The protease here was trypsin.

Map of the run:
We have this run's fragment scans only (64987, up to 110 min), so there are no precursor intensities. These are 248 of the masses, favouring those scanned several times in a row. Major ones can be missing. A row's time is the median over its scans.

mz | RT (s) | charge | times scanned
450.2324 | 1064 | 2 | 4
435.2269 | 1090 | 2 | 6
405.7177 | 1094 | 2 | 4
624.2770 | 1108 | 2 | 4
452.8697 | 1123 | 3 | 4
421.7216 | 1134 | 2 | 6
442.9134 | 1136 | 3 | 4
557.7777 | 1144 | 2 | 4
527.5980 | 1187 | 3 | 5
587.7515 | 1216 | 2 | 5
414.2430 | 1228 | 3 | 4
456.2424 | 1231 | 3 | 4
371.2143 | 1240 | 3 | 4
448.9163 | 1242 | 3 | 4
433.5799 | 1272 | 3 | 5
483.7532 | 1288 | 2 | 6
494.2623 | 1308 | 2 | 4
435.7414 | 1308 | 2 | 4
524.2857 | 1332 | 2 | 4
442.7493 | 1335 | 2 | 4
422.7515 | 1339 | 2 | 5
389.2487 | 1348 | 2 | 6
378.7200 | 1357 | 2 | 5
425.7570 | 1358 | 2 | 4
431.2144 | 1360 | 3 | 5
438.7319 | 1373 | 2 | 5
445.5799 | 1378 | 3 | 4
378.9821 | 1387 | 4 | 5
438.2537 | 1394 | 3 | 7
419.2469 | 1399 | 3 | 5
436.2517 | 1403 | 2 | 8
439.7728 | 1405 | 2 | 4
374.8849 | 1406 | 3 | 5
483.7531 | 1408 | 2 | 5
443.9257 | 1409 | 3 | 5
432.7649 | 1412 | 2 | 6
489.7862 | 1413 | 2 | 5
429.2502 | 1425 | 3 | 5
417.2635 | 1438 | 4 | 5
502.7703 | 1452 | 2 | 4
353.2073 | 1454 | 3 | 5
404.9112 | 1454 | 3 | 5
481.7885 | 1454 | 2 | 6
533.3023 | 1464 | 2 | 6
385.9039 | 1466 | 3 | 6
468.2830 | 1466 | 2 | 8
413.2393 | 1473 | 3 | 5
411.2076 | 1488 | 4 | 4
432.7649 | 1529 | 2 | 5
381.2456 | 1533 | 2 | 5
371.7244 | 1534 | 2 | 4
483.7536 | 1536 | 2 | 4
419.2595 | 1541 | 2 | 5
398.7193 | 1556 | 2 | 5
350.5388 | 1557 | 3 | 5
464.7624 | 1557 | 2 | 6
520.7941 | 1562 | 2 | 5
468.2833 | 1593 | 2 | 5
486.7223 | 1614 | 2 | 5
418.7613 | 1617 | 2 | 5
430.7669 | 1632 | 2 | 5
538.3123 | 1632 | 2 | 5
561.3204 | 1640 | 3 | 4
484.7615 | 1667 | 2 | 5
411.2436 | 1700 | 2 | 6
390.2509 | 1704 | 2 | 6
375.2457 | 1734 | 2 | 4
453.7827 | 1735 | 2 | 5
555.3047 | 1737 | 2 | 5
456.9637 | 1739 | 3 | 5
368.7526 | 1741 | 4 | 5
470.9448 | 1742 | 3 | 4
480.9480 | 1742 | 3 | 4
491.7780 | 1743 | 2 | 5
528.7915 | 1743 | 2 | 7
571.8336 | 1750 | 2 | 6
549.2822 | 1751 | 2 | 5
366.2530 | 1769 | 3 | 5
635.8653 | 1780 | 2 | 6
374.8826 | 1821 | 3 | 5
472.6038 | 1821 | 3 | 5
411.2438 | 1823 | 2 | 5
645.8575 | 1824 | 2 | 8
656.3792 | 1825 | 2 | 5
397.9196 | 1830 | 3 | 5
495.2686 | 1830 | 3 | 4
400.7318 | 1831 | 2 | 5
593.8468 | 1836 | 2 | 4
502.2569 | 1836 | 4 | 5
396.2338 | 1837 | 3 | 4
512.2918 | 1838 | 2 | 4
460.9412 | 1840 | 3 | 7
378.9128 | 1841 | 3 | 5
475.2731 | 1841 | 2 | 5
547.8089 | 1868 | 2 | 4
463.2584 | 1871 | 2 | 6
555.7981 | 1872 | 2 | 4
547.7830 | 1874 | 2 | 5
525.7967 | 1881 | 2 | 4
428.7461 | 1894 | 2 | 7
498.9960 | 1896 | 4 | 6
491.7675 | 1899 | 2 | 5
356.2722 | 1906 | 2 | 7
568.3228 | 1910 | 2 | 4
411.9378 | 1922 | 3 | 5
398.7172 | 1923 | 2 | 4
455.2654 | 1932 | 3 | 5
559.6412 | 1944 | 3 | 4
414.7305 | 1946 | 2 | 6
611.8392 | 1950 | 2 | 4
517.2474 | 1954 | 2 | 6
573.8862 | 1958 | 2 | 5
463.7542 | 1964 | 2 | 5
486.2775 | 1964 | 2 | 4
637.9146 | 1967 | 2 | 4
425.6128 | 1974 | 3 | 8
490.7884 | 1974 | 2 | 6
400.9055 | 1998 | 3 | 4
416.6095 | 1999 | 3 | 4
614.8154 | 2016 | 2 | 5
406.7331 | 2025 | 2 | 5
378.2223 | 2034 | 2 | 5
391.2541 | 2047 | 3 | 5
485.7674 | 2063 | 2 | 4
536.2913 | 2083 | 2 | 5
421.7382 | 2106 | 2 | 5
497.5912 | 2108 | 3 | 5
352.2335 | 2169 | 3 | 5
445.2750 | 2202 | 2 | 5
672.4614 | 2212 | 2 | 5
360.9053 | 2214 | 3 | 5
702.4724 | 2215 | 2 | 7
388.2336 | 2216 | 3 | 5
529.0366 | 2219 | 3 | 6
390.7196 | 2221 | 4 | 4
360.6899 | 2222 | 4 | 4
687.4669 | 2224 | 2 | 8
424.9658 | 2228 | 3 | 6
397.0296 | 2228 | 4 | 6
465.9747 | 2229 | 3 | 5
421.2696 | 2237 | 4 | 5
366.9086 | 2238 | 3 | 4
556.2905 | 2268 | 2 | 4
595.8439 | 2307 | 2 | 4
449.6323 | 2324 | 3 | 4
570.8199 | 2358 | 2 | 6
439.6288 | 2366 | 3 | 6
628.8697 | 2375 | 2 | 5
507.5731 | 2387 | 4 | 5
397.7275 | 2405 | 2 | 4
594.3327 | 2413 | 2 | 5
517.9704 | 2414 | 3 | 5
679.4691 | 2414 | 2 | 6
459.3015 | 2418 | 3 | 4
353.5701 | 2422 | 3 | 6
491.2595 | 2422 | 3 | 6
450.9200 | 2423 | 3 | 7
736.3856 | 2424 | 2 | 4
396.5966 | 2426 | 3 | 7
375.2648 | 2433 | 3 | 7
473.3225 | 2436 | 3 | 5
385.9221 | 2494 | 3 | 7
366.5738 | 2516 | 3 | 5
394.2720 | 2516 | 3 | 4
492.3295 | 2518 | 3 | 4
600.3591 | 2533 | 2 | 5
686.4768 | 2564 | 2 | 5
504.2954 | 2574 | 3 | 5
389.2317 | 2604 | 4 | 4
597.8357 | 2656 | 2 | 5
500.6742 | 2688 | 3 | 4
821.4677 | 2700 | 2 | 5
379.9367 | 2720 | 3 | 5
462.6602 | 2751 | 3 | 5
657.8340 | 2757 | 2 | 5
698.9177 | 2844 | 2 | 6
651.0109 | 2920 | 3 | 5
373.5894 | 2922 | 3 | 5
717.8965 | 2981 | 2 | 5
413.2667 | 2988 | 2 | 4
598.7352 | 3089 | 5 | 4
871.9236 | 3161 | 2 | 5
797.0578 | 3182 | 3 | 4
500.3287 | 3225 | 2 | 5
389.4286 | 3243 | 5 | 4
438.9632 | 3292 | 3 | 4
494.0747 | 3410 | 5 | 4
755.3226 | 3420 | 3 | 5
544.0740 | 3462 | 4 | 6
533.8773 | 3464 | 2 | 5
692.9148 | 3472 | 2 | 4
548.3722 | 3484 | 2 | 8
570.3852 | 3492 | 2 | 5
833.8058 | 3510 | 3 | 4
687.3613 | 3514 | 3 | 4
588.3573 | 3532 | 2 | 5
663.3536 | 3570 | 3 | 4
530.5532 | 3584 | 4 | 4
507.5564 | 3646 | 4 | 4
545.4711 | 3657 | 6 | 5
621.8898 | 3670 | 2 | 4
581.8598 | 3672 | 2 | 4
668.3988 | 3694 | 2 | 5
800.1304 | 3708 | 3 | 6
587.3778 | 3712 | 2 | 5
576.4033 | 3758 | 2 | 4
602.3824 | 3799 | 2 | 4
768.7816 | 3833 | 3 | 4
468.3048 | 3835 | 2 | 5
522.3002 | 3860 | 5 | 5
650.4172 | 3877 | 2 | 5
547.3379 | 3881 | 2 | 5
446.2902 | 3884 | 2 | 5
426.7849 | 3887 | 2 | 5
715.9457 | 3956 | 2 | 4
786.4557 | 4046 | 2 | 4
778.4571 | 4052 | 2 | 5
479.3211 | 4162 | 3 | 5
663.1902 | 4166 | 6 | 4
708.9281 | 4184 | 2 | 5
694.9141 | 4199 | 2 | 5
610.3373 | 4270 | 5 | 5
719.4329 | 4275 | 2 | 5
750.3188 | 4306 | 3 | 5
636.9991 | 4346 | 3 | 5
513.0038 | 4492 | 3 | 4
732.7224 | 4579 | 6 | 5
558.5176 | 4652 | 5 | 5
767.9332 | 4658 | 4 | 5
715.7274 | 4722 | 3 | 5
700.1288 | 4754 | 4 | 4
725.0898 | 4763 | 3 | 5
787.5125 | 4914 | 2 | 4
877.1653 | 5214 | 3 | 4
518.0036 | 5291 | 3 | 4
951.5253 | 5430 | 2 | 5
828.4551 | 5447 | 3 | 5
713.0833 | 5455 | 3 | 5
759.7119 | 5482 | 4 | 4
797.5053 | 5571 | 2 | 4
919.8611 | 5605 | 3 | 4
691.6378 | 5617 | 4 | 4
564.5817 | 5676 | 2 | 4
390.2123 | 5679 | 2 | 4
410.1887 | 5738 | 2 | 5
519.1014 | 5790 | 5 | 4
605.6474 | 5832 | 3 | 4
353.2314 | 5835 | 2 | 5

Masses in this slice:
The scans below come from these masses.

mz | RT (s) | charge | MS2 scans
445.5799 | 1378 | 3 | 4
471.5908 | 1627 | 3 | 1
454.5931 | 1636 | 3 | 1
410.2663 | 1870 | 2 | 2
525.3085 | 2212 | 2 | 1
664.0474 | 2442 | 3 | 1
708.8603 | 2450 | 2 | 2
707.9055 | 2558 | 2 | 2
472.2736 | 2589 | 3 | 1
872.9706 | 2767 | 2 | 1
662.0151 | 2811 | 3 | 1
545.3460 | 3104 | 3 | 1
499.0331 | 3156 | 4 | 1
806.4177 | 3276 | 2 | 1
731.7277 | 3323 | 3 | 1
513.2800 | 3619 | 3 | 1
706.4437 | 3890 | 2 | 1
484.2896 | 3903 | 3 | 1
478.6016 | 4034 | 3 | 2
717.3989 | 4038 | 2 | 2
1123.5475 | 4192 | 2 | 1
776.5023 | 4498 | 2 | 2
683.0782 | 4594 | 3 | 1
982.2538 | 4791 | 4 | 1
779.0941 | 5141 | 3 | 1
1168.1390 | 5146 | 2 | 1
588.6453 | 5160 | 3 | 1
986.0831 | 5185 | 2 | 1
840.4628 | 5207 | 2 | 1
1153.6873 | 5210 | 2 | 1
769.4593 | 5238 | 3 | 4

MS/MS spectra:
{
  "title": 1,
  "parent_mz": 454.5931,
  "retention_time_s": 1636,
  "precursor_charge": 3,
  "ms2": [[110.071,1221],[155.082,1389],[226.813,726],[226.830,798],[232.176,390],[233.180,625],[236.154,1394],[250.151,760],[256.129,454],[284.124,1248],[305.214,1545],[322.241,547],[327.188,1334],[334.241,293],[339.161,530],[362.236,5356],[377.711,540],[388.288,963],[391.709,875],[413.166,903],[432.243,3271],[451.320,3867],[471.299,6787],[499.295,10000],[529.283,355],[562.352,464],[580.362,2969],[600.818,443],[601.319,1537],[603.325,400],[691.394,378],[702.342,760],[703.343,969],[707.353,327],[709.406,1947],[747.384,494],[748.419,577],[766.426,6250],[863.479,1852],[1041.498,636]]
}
Leading candidate: [TMTpro]-GHPGEEK[TMTpro] - 99%
Ion assignments: 499.295 b2, 471.299 a2, 766.426 y4, 362.236 b1, 451.320 y1, 432.243 y5²⁺, 580.362 y2, 709.406 y3, 863.479 y5, 305.214 cleaved tag, 155.082 PG internal, 327.188 b4²⁺, 284.124 PGE internal, 110.071 imm H, 413.166 PGEE internal, 391.709 b5²⁺, 250.151 b2²⁺, 748.419 y4-H2O, 562.352 y2-H2O, 691.394 y3-H2O, 334.241 a1

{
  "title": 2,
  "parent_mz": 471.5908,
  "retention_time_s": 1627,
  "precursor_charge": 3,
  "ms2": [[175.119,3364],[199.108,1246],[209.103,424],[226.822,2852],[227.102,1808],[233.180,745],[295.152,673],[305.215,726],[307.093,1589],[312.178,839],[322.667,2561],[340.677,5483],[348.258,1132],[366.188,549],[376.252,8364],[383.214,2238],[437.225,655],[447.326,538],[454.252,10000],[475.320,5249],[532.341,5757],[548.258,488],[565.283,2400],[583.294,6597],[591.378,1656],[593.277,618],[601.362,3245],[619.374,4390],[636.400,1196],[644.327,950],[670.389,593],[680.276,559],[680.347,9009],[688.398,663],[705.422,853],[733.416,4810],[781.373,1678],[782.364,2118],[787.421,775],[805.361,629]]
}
Leading candidate: [TMTpro]-AVGSNPEAAHR - 99%
Ion assignments: 454.252 y4, 680.347 y6, 376.252 b1, 583.294 y5, 532.341 b3, 340.677 y6²⁺, 475.320 b2, 733.416 b5, 619.374 b4, 175.119 y1, 601.362 b4-H2O, 565.283 y5-H2O, 383.214 y3, 227.102 PE internal, 591.378 a4, 199.108 PE-CO internal, 348.258 a1, 705.422 a5, 312.178 y2, 305.215 cleaved tag, 295.152 y2-NH3, 437.225 y4-NH3, 366.188 y3-NH3, 447.326 a2, 209.103 AH internal

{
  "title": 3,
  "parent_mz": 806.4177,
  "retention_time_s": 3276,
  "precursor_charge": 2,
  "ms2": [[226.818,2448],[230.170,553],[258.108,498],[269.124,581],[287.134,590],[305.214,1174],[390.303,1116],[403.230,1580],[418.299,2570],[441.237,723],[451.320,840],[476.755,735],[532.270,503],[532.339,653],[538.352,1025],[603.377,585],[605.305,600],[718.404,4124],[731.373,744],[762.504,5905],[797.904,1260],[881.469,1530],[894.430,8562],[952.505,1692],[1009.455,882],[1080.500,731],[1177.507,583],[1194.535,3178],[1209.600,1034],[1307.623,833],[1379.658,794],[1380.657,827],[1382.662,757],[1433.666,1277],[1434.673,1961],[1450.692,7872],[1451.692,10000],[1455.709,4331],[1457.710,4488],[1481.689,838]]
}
Leading candidate: [TMTpro]-LNADYAQEVER - 99%
Ion assignments: 894.430 y7, 718.404 b4, 1194.535 y10, 418.299 b1, 952.505 b6, 403.230 y3, 881.469 b5, 797.904 precursor-NH3²⁺, 305.214 cleaved tag, 390.303 a1, 1209.600 b8, 1009.455 y8, 731.373 y6, 1080.500 y9, 532.339 b2, 287.134 y2-NH3, 603.377 b3, 1177.507 y10-NH3, 532.270 y4

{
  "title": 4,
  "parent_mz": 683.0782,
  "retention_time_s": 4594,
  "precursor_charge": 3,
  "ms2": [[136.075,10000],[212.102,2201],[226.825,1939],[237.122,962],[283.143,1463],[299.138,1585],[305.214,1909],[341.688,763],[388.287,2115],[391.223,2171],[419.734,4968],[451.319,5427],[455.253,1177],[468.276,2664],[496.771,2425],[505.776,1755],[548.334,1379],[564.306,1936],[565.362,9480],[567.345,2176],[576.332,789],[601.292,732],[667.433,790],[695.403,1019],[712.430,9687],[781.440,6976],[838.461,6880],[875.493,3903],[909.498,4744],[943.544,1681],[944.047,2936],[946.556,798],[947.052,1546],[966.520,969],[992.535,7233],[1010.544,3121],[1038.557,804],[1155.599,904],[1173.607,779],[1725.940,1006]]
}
Leading candidate: [TMTpro]-IK[TMTpro]SPWLLPEEAR - 60% / something else - 40%
Ion assignments: 305.214 cleaved tag, 667.433 b6²⁺, 601.292 y5
Apparently also in the isolation window: [TMTpro]-YVDVGATYYFNK[TMTpro] (3+), giving 451.319 y1, 565.362 y2, 567.345 b2, 712.430 y3, 781.440 b4, 838.461 b5, 875.493 y4, 909.498 b6, 1010.544 b7, 1038.557 y5, 1173.607 b8

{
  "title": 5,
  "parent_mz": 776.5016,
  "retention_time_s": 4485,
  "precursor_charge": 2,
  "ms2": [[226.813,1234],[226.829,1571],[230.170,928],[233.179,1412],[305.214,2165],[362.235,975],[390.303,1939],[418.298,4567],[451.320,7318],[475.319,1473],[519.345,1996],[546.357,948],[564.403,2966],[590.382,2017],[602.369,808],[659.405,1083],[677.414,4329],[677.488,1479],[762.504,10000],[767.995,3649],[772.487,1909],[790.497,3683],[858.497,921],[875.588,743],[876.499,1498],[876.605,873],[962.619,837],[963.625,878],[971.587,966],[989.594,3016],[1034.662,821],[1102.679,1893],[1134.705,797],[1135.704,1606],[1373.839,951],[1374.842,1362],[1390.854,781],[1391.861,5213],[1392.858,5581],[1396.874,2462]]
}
Leading candidate: [TMTpro]-ITASLPTIK[TMTpro] - 99%
Ion assignments: 762.504 y4, 451.320 y1, 418.298 b1, 677.414 b4, 790.497 b5, 564.403 y2, 305.214 cleaved tag, 590.382 b3, 519.345 b2, 390.303 a1, 772.487 b5-H2O, 659.405 b4-H2O, 963.625 y6 M+1, 962.619 y6, 1134.705 y8, 875.588 y5

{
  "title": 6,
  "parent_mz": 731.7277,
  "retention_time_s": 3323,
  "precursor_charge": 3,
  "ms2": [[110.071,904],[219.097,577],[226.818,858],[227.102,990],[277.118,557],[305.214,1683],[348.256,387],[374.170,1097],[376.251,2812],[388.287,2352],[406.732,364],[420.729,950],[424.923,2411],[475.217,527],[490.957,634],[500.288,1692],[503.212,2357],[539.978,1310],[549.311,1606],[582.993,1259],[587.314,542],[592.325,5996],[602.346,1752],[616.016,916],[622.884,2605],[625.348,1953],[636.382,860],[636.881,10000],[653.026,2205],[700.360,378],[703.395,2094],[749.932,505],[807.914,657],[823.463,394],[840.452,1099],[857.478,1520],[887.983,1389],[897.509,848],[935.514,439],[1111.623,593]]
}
Leading candidate: [TMTpro]-APETHK[TMTpro]PEFEVTAE - 99%
Ion assignments: 636.881 b6²⁺, 376.251 b1, 503.212 PEFE internal, 703.395 b4, 602.346 b3, 305.214 cleaved tag, 887.983 b10²⁺, 840.452 b5, 374.170 PEF internal, 420.729 b5²⁺, 110.071 imm H, 897.509 PETHK[TMTpro] internal, 219.097 y2, 749.932 b8²⁺, 823.463 b9²⁺, 348.256 a1

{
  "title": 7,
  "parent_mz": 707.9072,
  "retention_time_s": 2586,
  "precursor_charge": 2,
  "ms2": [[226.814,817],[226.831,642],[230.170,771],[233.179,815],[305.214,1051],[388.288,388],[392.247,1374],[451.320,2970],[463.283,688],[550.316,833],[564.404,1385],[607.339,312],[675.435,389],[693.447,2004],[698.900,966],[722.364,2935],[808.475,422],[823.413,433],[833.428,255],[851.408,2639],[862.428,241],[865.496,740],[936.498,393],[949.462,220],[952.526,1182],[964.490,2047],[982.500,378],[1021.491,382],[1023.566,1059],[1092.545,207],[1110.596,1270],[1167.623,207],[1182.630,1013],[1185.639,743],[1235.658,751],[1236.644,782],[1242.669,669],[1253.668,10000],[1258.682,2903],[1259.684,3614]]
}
Leading candidate: [TMTpro]-SASGDELK[TMTpro] - 99%
Ion assignments: 451.320 y1, 722.364 b5, 851.408 b6, 964.490 b7, 693.447 y3, 564.404 y2, 392.247 b1, 952.526 y6, 1023.566 y7, 305.214 cleaved tag, 698.900 precursor-H2O²⁺, 550.316 b3, 865.496 y5, 463.283 b2, 823.413 a6, 808.475 y4, 936.498 a7, 675.435 y3-H2O, 607.339 b4

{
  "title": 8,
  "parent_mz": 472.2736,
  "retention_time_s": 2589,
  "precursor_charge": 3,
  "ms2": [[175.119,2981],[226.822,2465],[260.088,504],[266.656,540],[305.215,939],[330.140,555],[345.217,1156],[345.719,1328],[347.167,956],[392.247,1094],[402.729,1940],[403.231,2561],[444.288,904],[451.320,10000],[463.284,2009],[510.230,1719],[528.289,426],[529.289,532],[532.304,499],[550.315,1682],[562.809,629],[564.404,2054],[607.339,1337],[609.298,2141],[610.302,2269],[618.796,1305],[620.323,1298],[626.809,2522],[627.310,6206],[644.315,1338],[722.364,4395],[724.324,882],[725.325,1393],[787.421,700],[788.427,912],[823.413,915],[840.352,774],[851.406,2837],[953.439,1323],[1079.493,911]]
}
Same neutral mass as scan 7, at another charge and at about the same time. The peaks in common include that scan's b1, b2, b3, b4, b5, b6, y1 and y2.
Leading candidate: [TMTpro]-SASGDELK[TMTpro] - 99%
Ion assignments: 451.320 y1, 722.364 b5, 851.406 b6, 564.404 y2, 463.284 b2, 550.315 b3, 607.339 b4, 392.247 b1, 305.215 cleaved tag, 823.413 a6, 260.088 SGD internal, 532.304 b3-H2O
Apparently also in the isolation window: [TMTpro]-RLDDVYGDR (3+), giving 175.119 y1, 347.167 y3, 510.230 y4, 609.298 y5, 724.324 y6

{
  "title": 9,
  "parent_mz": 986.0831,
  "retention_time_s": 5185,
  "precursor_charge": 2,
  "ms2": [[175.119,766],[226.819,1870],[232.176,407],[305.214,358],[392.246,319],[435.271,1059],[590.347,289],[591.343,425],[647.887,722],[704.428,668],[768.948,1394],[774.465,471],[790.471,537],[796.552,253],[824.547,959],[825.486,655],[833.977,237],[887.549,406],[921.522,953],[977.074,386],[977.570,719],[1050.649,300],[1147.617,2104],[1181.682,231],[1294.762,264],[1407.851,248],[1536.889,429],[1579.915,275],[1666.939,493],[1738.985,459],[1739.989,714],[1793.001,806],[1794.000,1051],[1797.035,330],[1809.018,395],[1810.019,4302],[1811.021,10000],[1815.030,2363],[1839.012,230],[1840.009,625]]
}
Leading candidate: [TMTpro]-SK[TMTpro]PEMLIELFR - 99%
Ion assignments: 1147.617 y9, 768.948 b8²⁺, 435.271 y3, 824.547 b2, 921.522 y7, 175.119 y1, 647.887 b6²⁺, 977.570 precursor-NH3²⁺, 704.428 b7²⁺, 825.486 b9²⁺, 1536.889 b8, 591.343 b5²⁺, 977.074 precursor-H2O²⁺, 305.214 cleaved tag, 1797.035 b10, 392.246 b1, 1050.649 b4, 1579.915 y10, 1294.762 b6, 796.552 a2, 1407.851 b7, 1181.682 b5

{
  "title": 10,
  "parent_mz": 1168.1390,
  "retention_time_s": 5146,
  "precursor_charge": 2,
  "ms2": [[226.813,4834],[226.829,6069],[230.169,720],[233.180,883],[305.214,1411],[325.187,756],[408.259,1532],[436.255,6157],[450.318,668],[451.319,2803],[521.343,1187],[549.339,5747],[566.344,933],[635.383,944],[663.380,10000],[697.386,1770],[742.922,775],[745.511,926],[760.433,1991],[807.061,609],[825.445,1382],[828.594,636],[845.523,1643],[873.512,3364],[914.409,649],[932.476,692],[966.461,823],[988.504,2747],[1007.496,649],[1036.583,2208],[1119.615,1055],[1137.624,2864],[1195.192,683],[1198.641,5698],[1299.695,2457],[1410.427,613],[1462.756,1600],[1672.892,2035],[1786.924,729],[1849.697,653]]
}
Leading candidate: [TMTpro]-MINPIYTPIYQMDK[TMTpro] - 99%
Ion assignments: 663.380 b3, 436.255 b1, 549.339 b2, 1198.641 y7, 873.512 b5, 1137.624 b7, 451.319 y1, 988.504 y5, 1299.695 y8, 1036.583 b6, 1672.892 y11, 760.433 b4, 697.386 y3, 845.523 a5, 1462.756 y9, 408.259 a1, 305.214 cleaved tag, 825.445 y4, 521.343 a2, 1119.615 b7-H2O, 635.383 a3, 566.344 y2, 325.187 INP internal, 1786.924 y12

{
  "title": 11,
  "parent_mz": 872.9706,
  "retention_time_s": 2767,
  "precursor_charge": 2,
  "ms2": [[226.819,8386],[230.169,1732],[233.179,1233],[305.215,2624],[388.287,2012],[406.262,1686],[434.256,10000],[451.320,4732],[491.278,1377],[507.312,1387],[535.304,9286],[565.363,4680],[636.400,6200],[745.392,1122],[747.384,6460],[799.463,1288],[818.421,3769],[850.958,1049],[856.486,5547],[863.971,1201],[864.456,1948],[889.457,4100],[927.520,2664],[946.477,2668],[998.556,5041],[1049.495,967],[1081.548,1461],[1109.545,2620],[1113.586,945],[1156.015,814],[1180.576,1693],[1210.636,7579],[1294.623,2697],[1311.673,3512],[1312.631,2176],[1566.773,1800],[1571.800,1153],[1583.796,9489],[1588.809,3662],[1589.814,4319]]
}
Leading candidate: [TMTpro]-ETPDAAGYANK[TMTpro] - 99%
Ion assignments: 434.256 b1, 535.304 b2, 1210.636 y9, 747.384 b4, 636.400 y3, 856.486 y5, 998.556 y7, 451.320 y1, 565.363 y2, 889.457 b6, 818.421 b5, 1311.673 y10, 1294.623 b10, 946.477 b7, 927.520 y6, 305.215 cleaved tag, 1109.545 b8, 864.456 precursor-NH3²⁺, 1180.576 b9, 406.262 a1, 1081.548 a8, 507.312 a2, 799.463 y4, 863.971 precursor-H2O²⁺, 1113.586 y8

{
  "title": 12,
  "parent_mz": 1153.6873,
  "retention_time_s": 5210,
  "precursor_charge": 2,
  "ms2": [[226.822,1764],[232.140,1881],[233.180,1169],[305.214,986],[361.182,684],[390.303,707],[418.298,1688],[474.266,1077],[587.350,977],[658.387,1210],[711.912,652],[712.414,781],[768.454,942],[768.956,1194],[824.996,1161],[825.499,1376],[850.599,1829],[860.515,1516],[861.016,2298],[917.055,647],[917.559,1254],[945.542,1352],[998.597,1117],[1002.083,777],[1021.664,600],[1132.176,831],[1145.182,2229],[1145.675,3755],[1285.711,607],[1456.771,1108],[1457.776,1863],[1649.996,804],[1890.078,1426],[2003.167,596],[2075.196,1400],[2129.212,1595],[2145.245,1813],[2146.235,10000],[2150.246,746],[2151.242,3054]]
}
Leading candidate: [TMTpro]-LK[TMTpro]GNTGENLLALLEGR - 99%
Ion assignments: 1145.675 precursor-NH3²⁺ M+1, 861.016 b11²⁺ M+1, 1145.182 precursor-NH3²⁺, 232.140 y2, 1457.776 y14 M+1, 850.599 b2, 418.298 b1, 860.515 b11²⁺, 825.499 b10²⁺ M+1, 917.559 b12²⁺ M+1, 658.387 y6, 768.956 b9²⁺ M+1, 824.996 b10²⁺, 998.597 y9, 1456.771 y14, 474.266 y4, 305.214 cleaved tag, 587.350 y5, 768.454 b9²⁺, 712.414 b8²⁺ M+1, 390.303 a1, 361.182 y3, 711.912 b8²⁺, 917.055 b12²⁺, 1285.711 y12, 1021.664 b4

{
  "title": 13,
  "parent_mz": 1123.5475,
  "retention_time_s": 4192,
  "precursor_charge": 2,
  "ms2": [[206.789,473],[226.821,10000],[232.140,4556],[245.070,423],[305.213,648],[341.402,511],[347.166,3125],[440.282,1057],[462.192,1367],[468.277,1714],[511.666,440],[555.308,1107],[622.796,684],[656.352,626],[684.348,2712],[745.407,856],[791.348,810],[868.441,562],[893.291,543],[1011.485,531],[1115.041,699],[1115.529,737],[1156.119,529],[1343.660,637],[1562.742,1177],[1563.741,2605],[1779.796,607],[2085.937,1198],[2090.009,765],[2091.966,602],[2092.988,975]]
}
Leading candidate: [TMTpro]-YSEPSFNNVIITDDN[Deamidated]GR - 99%
Ion assignments: 232.140 y2, 347.166 y3, 684.348 b3, 468.277 b1, 462.192 y4, 1562.742 y14, 555.308 b2, 440.282 a1, 791.348 y7, 1115.041 precursor-NH3²⁺, 305.213 cleaved tag, 656.352 a3, 868.441 b5

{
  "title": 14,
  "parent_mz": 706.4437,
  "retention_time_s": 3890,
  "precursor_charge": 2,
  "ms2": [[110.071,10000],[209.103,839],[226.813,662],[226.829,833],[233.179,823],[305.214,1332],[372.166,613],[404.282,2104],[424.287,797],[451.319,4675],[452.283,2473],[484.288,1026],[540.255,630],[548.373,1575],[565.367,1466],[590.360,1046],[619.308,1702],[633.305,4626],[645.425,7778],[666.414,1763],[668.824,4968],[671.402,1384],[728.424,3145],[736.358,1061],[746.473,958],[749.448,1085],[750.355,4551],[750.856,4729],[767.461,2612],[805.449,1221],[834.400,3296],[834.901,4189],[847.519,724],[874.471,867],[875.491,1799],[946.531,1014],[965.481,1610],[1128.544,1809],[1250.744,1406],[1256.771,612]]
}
Leading candidate: [TMTpro]-FITTPPK[TMTpro] - 99%
Ion assignments: 645.425 y3, 451.319 y1, 767.461 b4, 452.283 b1, 666.414 b3, 548.373 y2, 565.367 b2, 305.214 cleaved tag, 749.448 b4-H2O, 746.473 y4, 424.287 a1, 847.519 y5

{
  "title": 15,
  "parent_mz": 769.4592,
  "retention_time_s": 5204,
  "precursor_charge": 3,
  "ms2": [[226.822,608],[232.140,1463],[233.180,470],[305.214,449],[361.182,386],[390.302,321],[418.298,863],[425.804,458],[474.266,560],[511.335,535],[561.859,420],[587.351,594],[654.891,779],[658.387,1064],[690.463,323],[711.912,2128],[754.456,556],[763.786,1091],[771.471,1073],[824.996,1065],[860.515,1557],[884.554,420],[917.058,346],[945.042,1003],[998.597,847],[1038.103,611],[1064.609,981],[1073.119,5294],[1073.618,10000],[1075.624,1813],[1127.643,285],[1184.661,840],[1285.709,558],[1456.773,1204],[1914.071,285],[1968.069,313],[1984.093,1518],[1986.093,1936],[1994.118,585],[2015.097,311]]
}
Same neutral mass as scan 12, in a different charge state and at about the same time. The peaks in common include that scan's y2, y3, y4, y5, y6, y9, y12 and y14.
Leading candidate: [TMTpro]-LK[TMTpro]GNTGENLLALLEGR - 99%
Ion assignments: 711.912 b8²⁺, 860.515 b11²⁺, 232.140 y2, 1456.773 y14, 763.786 precursor-NH3³⁺, 771.471 y7, 824.996 b10²⁺, 658.387 y6, 945.042 y15²⁺, 418.298 b1, 998.597 y9, 1184.661 y11, 654.891 b7²⁺, 587.351 y5, 474.266 y4, 1285.709 y12, 511.335 b4²⁺, 425.804 b2²⁺, 305.214 cleaved tag, 561.859 b5²⁺, 884.554 y8, 361.182 y3, 917.058 b12²⁺, 390.302 a1, 1127.643 y10

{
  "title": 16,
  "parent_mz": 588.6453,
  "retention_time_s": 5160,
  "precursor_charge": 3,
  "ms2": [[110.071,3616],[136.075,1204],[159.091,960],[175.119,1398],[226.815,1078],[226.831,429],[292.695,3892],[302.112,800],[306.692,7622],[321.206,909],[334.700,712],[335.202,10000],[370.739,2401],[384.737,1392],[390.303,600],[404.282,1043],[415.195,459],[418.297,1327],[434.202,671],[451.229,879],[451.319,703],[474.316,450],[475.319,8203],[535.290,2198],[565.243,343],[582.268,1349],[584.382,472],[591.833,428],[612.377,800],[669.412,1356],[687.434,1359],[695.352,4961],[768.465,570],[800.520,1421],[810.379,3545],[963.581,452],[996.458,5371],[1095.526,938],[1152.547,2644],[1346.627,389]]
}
Leading candidate: [TMTpro]-LGHGVWDLMFER - 99%
Ion assignments: 335.202 b4²⁺, 475.319 b2, 306.692 b3²⁺, 996.458 y7, 695.352 y5, 110.071 imm H, 810.379 y6, 1152.547 y9, 535.290 b7²⁺, 175.119 y1, 384.737 b5²⁺, 582.268 y4, 418.297 b1, 159.091 imm W, 1095.526 y8, 451.229 y3, 302.112 WD internal, 612.377 b3, 434.202 y3-NH3, 390.303 a1, 768.465 b5, 584.382 a3, 415.195 WDL internal, 591.833 b8²⁺, 1346.627 y11, 565.243 y4-NH3

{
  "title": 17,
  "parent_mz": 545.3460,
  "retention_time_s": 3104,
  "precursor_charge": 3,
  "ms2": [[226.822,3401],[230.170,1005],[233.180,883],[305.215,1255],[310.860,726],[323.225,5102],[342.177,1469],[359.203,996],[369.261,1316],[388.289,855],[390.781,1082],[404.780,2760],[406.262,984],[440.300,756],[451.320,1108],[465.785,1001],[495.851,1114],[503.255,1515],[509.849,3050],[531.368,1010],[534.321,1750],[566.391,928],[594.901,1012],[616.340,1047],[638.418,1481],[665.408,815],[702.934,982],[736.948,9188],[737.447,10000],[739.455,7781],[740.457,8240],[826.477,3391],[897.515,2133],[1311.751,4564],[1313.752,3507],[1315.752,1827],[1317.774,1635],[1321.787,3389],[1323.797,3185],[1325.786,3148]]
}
Leading candidate: [TMTpro]-K[TMTpro]APLLGSPSR - 99%
Ion assignments: 826.477 y8, 509.849 b4²⁺, 404.780 b2²⁺, 897.515 y9, 503.255 y5, 638.418 b7²⁺, 342.177 y3-NH3, 369.261 b1²⁺, 305.215 cleaved tag, 616.340 y6, 594.901 b6²⁺, 359.203 y3, 566.391 b5²⁺

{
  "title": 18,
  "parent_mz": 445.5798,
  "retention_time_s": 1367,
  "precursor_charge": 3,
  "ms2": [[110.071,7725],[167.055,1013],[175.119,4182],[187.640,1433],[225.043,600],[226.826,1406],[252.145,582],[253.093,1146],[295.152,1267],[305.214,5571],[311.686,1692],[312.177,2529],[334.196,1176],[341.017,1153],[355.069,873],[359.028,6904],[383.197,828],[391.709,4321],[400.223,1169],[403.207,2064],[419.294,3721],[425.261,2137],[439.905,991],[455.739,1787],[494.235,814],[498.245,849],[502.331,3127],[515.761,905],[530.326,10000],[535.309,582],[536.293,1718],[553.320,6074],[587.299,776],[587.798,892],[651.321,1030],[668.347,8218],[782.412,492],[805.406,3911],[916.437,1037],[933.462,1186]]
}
Leading candidate: [TMTpro]-PQHDQLHR - 99%
Ion assignments: 530.326 b2, 668.347 y5, 110.071 imm H, 553.320 y4, 305.214 cleaved tag, 391.709 b4²⁺, 175.119 y1, 805.406 y6, 502.331 a2, 312.177 y2, 425.261 y3, 403.207 y6²⁺, 455.739 b5²⁺, 536.293 y4-NH3, 295.152 y2-NH3, 933.462 y7, 334.196 b3²⁺, 253.093 HD internal, 916.437 y7-NH3, 651.321 y5-NH3, 439.905 precursor-NH3³⁺, 383.197 b4-NH3²⁺, 494.235 HDQL internal, 535.309 y4-H2O, 782.412 b4

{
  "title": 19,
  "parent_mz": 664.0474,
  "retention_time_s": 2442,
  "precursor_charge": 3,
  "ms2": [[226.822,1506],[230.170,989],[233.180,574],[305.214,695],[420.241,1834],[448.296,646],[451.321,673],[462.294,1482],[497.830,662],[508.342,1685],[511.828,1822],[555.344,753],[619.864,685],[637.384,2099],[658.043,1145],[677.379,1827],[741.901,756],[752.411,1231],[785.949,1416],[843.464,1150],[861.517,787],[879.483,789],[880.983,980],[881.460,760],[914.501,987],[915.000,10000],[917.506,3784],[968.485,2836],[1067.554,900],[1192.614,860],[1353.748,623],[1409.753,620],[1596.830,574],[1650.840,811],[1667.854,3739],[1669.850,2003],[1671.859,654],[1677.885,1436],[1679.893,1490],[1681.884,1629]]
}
Leading candidate: [TMTpro]-DK[TMTpro]AVSEDEGK[TMTpro] - 99%
Ion assignments: 968.485 y6, 637.384 y3, 420.241 b1, 677.379 b7²⁺, 511.828 b4²⁺, 508.342 y2, 462.294 b3²⁺, 785.949 y9²⁺, 752.411 y4, 658.043 precursor-H2O³⁺, 1067.554 y7, 881.460 y5, 741.901 b8²⁺, 555.344 b5²⁺, 305.214 cleaved tag, 619.864 b6²⁺, 451.321 y1, 1353.748 b7

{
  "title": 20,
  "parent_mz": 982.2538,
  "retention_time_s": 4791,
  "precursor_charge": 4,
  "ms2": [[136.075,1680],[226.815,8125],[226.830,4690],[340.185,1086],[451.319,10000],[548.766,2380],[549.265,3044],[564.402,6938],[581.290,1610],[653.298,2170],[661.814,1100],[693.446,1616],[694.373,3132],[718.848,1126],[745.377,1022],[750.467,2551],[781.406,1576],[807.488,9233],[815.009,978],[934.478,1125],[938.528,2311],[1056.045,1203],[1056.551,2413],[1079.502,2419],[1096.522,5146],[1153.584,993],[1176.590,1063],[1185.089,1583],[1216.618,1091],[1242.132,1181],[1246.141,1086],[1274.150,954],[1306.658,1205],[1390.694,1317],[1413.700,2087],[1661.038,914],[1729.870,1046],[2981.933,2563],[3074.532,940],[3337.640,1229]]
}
Leading candidate: [TMTpro]-M[Oxidation]EISSNNPELGDAK[TMTpro]EEIEVDYMGGEIK[TMTpro] - 99%
Ion assignments: 451.319 y1, 807.488 y5, 564.402 y2, 1096.522 b7, 694.373 b3, 750.467 y4, 1079.502 b7-NH3, 1056.551 b14²⁺ M+1, 938.528 y6, 136.075 imm Y, 693.446 y3, 581.290 b2, 1185.089 b16²⁺, 781.406 b4, 1056.045 b14²⁺, 1216.618 y8, 340.185 PEL internal, 1246.141 y17²⁺

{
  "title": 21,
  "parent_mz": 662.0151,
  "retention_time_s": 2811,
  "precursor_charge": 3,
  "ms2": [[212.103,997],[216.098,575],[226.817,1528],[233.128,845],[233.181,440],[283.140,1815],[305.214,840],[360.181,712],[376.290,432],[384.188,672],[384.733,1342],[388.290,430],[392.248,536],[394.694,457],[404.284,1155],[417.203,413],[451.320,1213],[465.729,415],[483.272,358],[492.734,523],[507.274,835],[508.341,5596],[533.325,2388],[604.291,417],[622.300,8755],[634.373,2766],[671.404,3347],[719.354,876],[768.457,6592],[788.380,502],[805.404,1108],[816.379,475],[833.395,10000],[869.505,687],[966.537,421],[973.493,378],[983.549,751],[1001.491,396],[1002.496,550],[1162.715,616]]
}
Leading candidate: [TMTpro]-SDDPNPANTPYGK[TMTpro] - 99%
Ion assignments: 833.395 b5, 622.300 b3, 768.457 y4, 508.341 y2, 671.404 y3, 283.140 NPA internal, 384.733 y4²⁺, 451.320 y1, 805.404 a5, 212.103 PN internal, 719.354 b4, 305.214 cleaved tag, 507.274 b2, 983.549 y6, 869.505 y5, 384.188 PANT internal, 216.098 NT internal, 392.248 b1, 788.380 y12-NH3²⁺, 604.291 b3-H2O, 1001.491 b7, 973.493 a7, 483.272 y6-H2O²⁺

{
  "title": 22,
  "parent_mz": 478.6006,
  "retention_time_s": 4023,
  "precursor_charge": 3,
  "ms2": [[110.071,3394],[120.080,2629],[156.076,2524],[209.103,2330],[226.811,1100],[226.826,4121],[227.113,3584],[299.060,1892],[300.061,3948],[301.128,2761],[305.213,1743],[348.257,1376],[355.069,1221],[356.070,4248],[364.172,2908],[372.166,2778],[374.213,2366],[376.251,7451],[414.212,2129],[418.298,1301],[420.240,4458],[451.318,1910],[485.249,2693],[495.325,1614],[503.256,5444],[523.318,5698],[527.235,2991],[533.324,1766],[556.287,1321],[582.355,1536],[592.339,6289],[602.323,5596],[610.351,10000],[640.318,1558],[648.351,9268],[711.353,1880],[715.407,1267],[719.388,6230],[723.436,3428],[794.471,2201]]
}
Leading candidate: [TMTpro]-DIDALVEQAR - 99%
Ion assignments: 648.351 b3, 719.388 b4, 602.323 y5, 503.256 y4, 420.240 b1, 485.249 y4-H2O, 374.213 y3, 533.324 b2, 305.213 cleaved tag, 715.407 y6

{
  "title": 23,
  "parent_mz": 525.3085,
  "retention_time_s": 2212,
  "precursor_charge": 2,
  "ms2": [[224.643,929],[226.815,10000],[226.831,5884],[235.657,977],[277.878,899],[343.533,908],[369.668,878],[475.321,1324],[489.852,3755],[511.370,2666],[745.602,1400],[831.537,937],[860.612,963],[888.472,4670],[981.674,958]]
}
Leading candidate: no reliable match

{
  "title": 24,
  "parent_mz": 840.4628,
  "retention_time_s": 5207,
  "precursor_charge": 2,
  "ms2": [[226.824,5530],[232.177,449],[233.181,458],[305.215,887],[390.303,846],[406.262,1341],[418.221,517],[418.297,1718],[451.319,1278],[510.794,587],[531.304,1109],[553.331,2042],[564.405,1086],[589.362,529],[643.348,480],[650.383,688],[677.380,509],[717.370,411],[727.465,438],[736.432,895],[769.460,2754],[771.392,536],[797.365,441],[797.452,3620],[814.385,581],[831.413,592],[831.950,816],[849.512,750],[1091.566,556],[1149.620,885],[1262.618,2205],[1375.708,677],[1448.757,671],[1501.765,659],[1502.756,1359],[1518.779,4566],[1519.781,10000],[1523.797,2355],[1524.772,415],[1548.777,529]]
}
Leading candidate: [TMTpro]-LGNFINGELWGR - 99%
Ion assignments: 1262.618 y11, 418.297 b1, 531.304 y4, 736.432 b4, 305.215 cleaved tag, 1149.620 b8, 390.303 a1, 831.950 precursor-NH3²⁺, 849.512 b5, 831.413 y7, 814.385 y7-NH3, 1091.566 y9, 589.362 b3, 418.221 y3, 717.370 y6

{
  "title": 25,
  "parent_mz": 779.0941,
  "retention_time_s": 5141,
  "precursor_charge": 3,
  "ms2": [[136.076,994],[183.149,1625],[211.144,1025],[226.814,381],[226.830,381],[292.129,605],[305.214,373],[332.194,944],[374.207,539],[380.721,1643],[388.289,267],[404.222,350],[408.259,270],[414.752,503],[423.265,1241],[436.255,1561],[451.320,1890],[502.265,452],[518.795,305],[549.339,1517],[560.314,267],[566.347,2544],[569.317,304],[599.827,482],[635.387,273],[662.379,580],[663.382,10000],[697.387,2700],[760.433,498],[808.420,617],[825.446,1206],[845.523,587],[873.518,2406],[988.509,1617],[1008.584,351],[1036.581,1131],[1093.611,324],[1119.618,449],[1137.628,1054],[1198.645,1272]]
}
The same neutral mass as scan 10, at another charge and at about the same time. Recurring here: scan 10's b6, b7, y1, y2, y3, y4, y5 and y7.
Leading candidate: [TMTpro]-MINPIYTPIYQMDK[TMTpro] - 99%
Ion assignments: 663.382 b3, 697.387 y3, 566.347 y2, 873.518 b5, 451.320 y1, 183.149 PI-CO internal, 988.509 y5, 436.255 b1, 549.339 b2, 1198.645 y7, 825.446 y4, 1036.581 b6, 1137.628 b7, 211.144 PI internal, 136.076 imm Y, 808.420 y4-NH3, 292.129 YQ internal, 845.523 a5, 374.207 PIY internal, 760.433 b4, 599.827 y7²⁺, 502.265 PIYQ internal, 1119.618 b7-H2O, 305.214 cleaved tag, 1008.584 a6, 404.222 y4-H2O²⁺, 635.387 a3, 408.259 a1

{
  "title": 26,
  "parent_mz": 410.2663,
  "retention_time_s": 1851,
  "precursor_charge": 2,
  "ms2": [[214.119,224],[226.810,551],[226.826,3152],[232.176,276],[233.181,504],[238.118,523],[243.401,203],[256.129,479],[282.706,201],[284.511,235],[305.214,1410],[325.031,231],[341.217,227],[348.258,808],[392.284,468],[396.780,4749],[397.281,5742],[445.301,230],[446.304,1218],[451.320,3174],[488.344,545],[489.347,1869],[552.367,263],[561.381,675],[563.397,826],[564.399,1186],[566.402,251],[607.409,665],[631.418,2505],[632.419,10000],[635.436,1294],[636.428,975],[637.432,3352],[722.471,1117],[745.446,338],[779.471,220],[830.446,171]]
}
Leading candidate: no peptide assigned

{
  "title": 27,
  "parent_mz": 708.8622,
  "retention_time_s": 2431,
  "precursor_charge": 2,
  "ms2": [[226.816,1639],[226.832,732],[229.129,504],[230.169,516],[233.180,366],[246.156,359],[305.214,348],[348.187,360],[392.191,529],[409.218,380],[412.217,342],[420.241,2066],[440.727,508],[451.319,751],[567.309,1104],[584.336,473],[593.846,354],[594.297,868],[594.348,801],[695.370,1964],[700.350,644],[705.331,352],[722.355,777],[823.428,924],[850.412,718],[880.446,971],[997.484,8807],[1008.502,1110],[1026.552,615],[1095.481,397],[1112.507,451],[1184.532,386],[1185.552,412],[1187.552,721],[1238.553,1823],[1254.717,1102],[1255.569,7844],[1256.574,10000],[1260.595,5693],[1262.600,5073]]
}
Leading candidate: [TMTpro]-DFQQGQYAR - 99%
Ion assignments: 997.484 y8, 420.241 b1, 695.370 b3, 1008.502 b6, 567.309 b2, 880.446 b5, 823.428 b4, 594.297 y5, 722.355 y6, 850.412 y7, 700.350 precursor-NH3²⁺, 392.191 y3-NH3, 229.129 y2-NH3, 409.218 y3, 246.156 y2, 705.331 y6-NH3, 305.214 cleaved tag

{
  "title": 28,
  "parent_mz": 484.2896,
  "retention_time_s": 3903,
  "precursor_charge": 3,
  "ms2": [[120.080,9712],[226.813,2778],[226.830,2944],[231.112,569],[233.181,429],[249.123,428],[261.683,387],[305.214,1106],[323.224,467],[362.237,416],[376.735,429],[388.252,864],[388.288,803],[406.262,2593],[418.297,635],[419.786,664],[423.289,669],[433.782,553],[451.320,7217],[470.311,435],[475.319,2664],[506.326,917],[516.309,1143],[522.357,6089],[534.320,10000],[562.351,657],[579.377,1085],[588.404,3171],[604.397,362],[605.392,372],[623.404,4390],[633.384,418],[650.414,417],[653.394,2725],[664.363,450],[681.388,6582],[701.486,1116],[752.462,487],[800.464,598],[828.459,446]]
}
Leading candidate: [TMTpro]-TQFFTAK[TMTpro] - 99%
Ion assignments: 534.320 b2, 120.080 imm F, 451.320 y1, 681.388 b3, 522.357 y2, 623.404 y3, 653.394 a3, 406.262 b1, 516.309 b2-H2O, 305.214 cleaved tag, 506.326 a2, 800.464 a4, 231.112 FT-H2O internal, 752.462 y4-H2O, 664.363 b3-NH3, 828.459 b4, 376.735 y4-H2O²⁺, 249.123 FT internal, 261.683 y2²⁺, 605.392 y3-H2O

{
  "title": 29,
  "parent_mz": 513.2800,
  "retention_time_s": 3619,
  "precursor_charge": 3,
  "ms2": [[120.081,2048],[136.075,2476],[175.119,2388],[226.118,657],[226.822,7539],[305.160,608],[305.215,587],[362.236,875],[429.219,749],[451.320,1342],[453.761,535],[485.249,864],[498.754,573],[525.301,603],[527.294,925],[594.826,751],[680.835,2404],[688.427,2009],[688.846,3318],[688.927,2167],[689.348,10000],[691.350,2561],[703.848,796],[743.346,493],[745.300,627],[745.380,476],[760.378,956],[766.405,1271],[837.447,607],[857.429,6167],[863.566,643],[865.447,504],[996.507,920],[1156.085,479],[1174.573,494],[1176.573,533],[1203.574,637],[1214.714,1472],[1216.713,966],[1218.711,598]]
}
Leading candidate: [TMTpro]-GYRPQFYFR - 99%
Ion assignments: 857.429 y6, 136.075 imm Y, 175.119 y1, 120.081 imm F, 760.378 y5, 527.294 b6²⁺, 996.507 y7-NH3, 362.236 b1, 485.249 y3, 429.219 y6²⁺, 305.160 y2-NH3, 525.301 b2, 305.215 cleaved tag, 498.754 y7-NH3²⁺, 453.761 b5²⁺, 743.346 y5-NH3

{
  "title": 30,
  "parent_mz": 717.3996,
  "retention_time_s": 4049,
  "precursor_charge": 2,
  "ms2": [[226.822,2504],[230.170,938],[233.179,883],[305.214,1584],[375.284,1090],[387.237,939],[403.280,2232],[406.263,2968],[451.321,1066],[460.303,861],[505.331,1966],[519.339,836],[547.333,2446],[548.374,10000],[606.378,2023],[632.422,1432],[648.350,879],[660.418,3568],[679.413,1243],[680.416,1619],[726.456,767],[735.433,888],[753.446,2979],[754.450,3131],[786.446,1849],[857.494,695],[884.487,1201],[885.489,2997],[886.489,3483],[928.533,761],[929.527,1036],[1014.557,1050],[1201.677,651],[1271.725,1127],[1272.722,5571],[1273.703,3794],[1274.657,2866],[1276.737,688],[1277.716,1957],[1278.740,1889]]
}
Leading candidate: [TMTpro]-DIDALVEQAR - 60% / something else - 40%
Ion assignments: 505.331 a2, 786.446 y7, 305.214 cleaved tag, 1014.557 y9, 648.350 b3

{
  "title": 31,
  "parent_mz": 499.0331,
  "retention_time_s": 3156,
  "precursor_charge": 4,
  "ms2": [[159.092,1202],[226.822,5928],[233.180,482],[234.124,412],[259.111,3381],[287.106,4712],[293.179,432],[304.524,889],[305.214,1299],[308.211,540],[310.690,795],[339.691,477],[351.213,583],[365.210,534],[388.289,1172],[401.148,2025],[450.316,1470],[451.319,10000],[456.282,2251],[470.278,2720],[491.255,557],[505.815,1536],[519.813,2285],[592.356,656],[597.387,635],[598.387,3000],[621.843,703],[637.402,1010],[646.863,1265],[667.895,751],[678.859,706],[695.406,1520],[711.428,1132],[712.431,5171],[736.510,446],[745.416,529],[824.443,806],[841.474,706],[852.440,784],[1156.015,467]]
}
Leading candidate: [TMTpro]-MRHPLVM[Oxidation]GNWK[TMTpro] - 99%
Ion assignments: 451.319 y1, 470.278 b5²⁺, 519.813 b6²⁺, 305.214 cleaved tag, 159.092 imm W, 637.402 y2, 310.690 y2-NH3²⁺, 678.859 b9²⁺, 621.843 b8²⁺, 592.356 b2, 365.210 b3²⁺

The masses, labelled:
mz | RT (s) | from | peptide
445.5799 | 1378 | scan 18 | [TMTpro]-PQHDQLHR
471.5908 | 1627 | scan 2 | [TMTpro]-AVGSNPEAAHR
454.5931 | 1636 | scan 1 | [TMTpro]-GHPGEEK[TMTpro]
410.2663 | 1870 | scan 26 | no label
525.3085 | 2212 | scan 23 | no label
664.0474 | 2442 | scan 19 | [TMTpro]-DK[TMTpro]AVSEDEGK[TMTpro]
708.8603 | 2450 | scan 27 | [TMTpro]-DFQQGQYAR
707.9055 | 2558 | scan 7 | [TMTpro]-SASGDELK[TMTpro]
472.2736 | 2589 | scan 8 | [TMTpro]-SASGDELK[TMTpro]
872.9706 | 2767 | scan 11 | [TMTpro]-ETPDAAGYANK[TMTpro]
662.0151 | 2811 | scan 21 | [TMTpro]-SDDPNPANTPYGK[TMTpro]
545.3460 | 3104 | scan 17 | [TMTpro]-K[TMTpro]APLLGSPSR
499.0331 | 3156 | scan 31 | [TMTpro]-MRHPLVM[Oxidation]GNWK[TMTpro]
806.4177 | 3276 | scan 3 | [TMTpro]-LNADYAQEVER
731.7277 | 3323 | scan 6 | [TMTpro]-APETHK[TMTpro]PEFEVTAE
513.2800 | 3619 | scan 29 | [TMTpro]-GYRPQFYFR
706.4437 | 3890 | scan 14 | [TMTpro]-FITTPPK[TMTpro]
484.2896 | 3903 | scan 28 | [TMTpro]-TQFFTAK[TMTpro]
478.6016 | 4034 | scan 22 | [TMTpro]-DIDALVEQAR
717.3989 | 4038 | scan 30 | [TMTpro]-DIDALVEQAR (uncertain)
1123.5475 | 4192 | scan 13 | [TMTpro]-YSEPSFNNVIITDDN[Deamidated]GR
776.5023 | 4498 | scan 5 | [TMTpro]-ITASLPTIK[TMTpro]
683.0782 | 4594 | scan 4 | [TMTpro]-IK[TMTpro]SPWLLPEEAR (uncertain)
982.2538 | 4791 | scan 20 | [TMTpro]-M[Oxidation]EISSNNPELGDAK[TMTpro]EEIEVDYMGGEIK[TMTpro]
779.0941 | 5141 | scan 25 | [TMTpro]-MINPIYTPIYQMDK[TMTpro]
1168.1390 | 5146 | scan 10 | [TMTpro]-MINPIYTPIYQMDK[TMTpro]
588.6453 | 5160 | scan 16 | [TMTpro]-LGHGVWDLMFER
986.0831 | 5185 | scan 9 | [TMTpro]-SK[TMTpro]PEMLIELFR
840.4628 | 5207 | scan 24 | [TMTpro]-LGNFINGELWGR
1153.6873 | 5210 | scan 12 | [TMTpro]-LK[TMTpro]GNTGENLLALLEGR
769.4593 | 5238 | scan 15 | [TMTpro]-LK[TMTpro]GNTGENLLALLEGR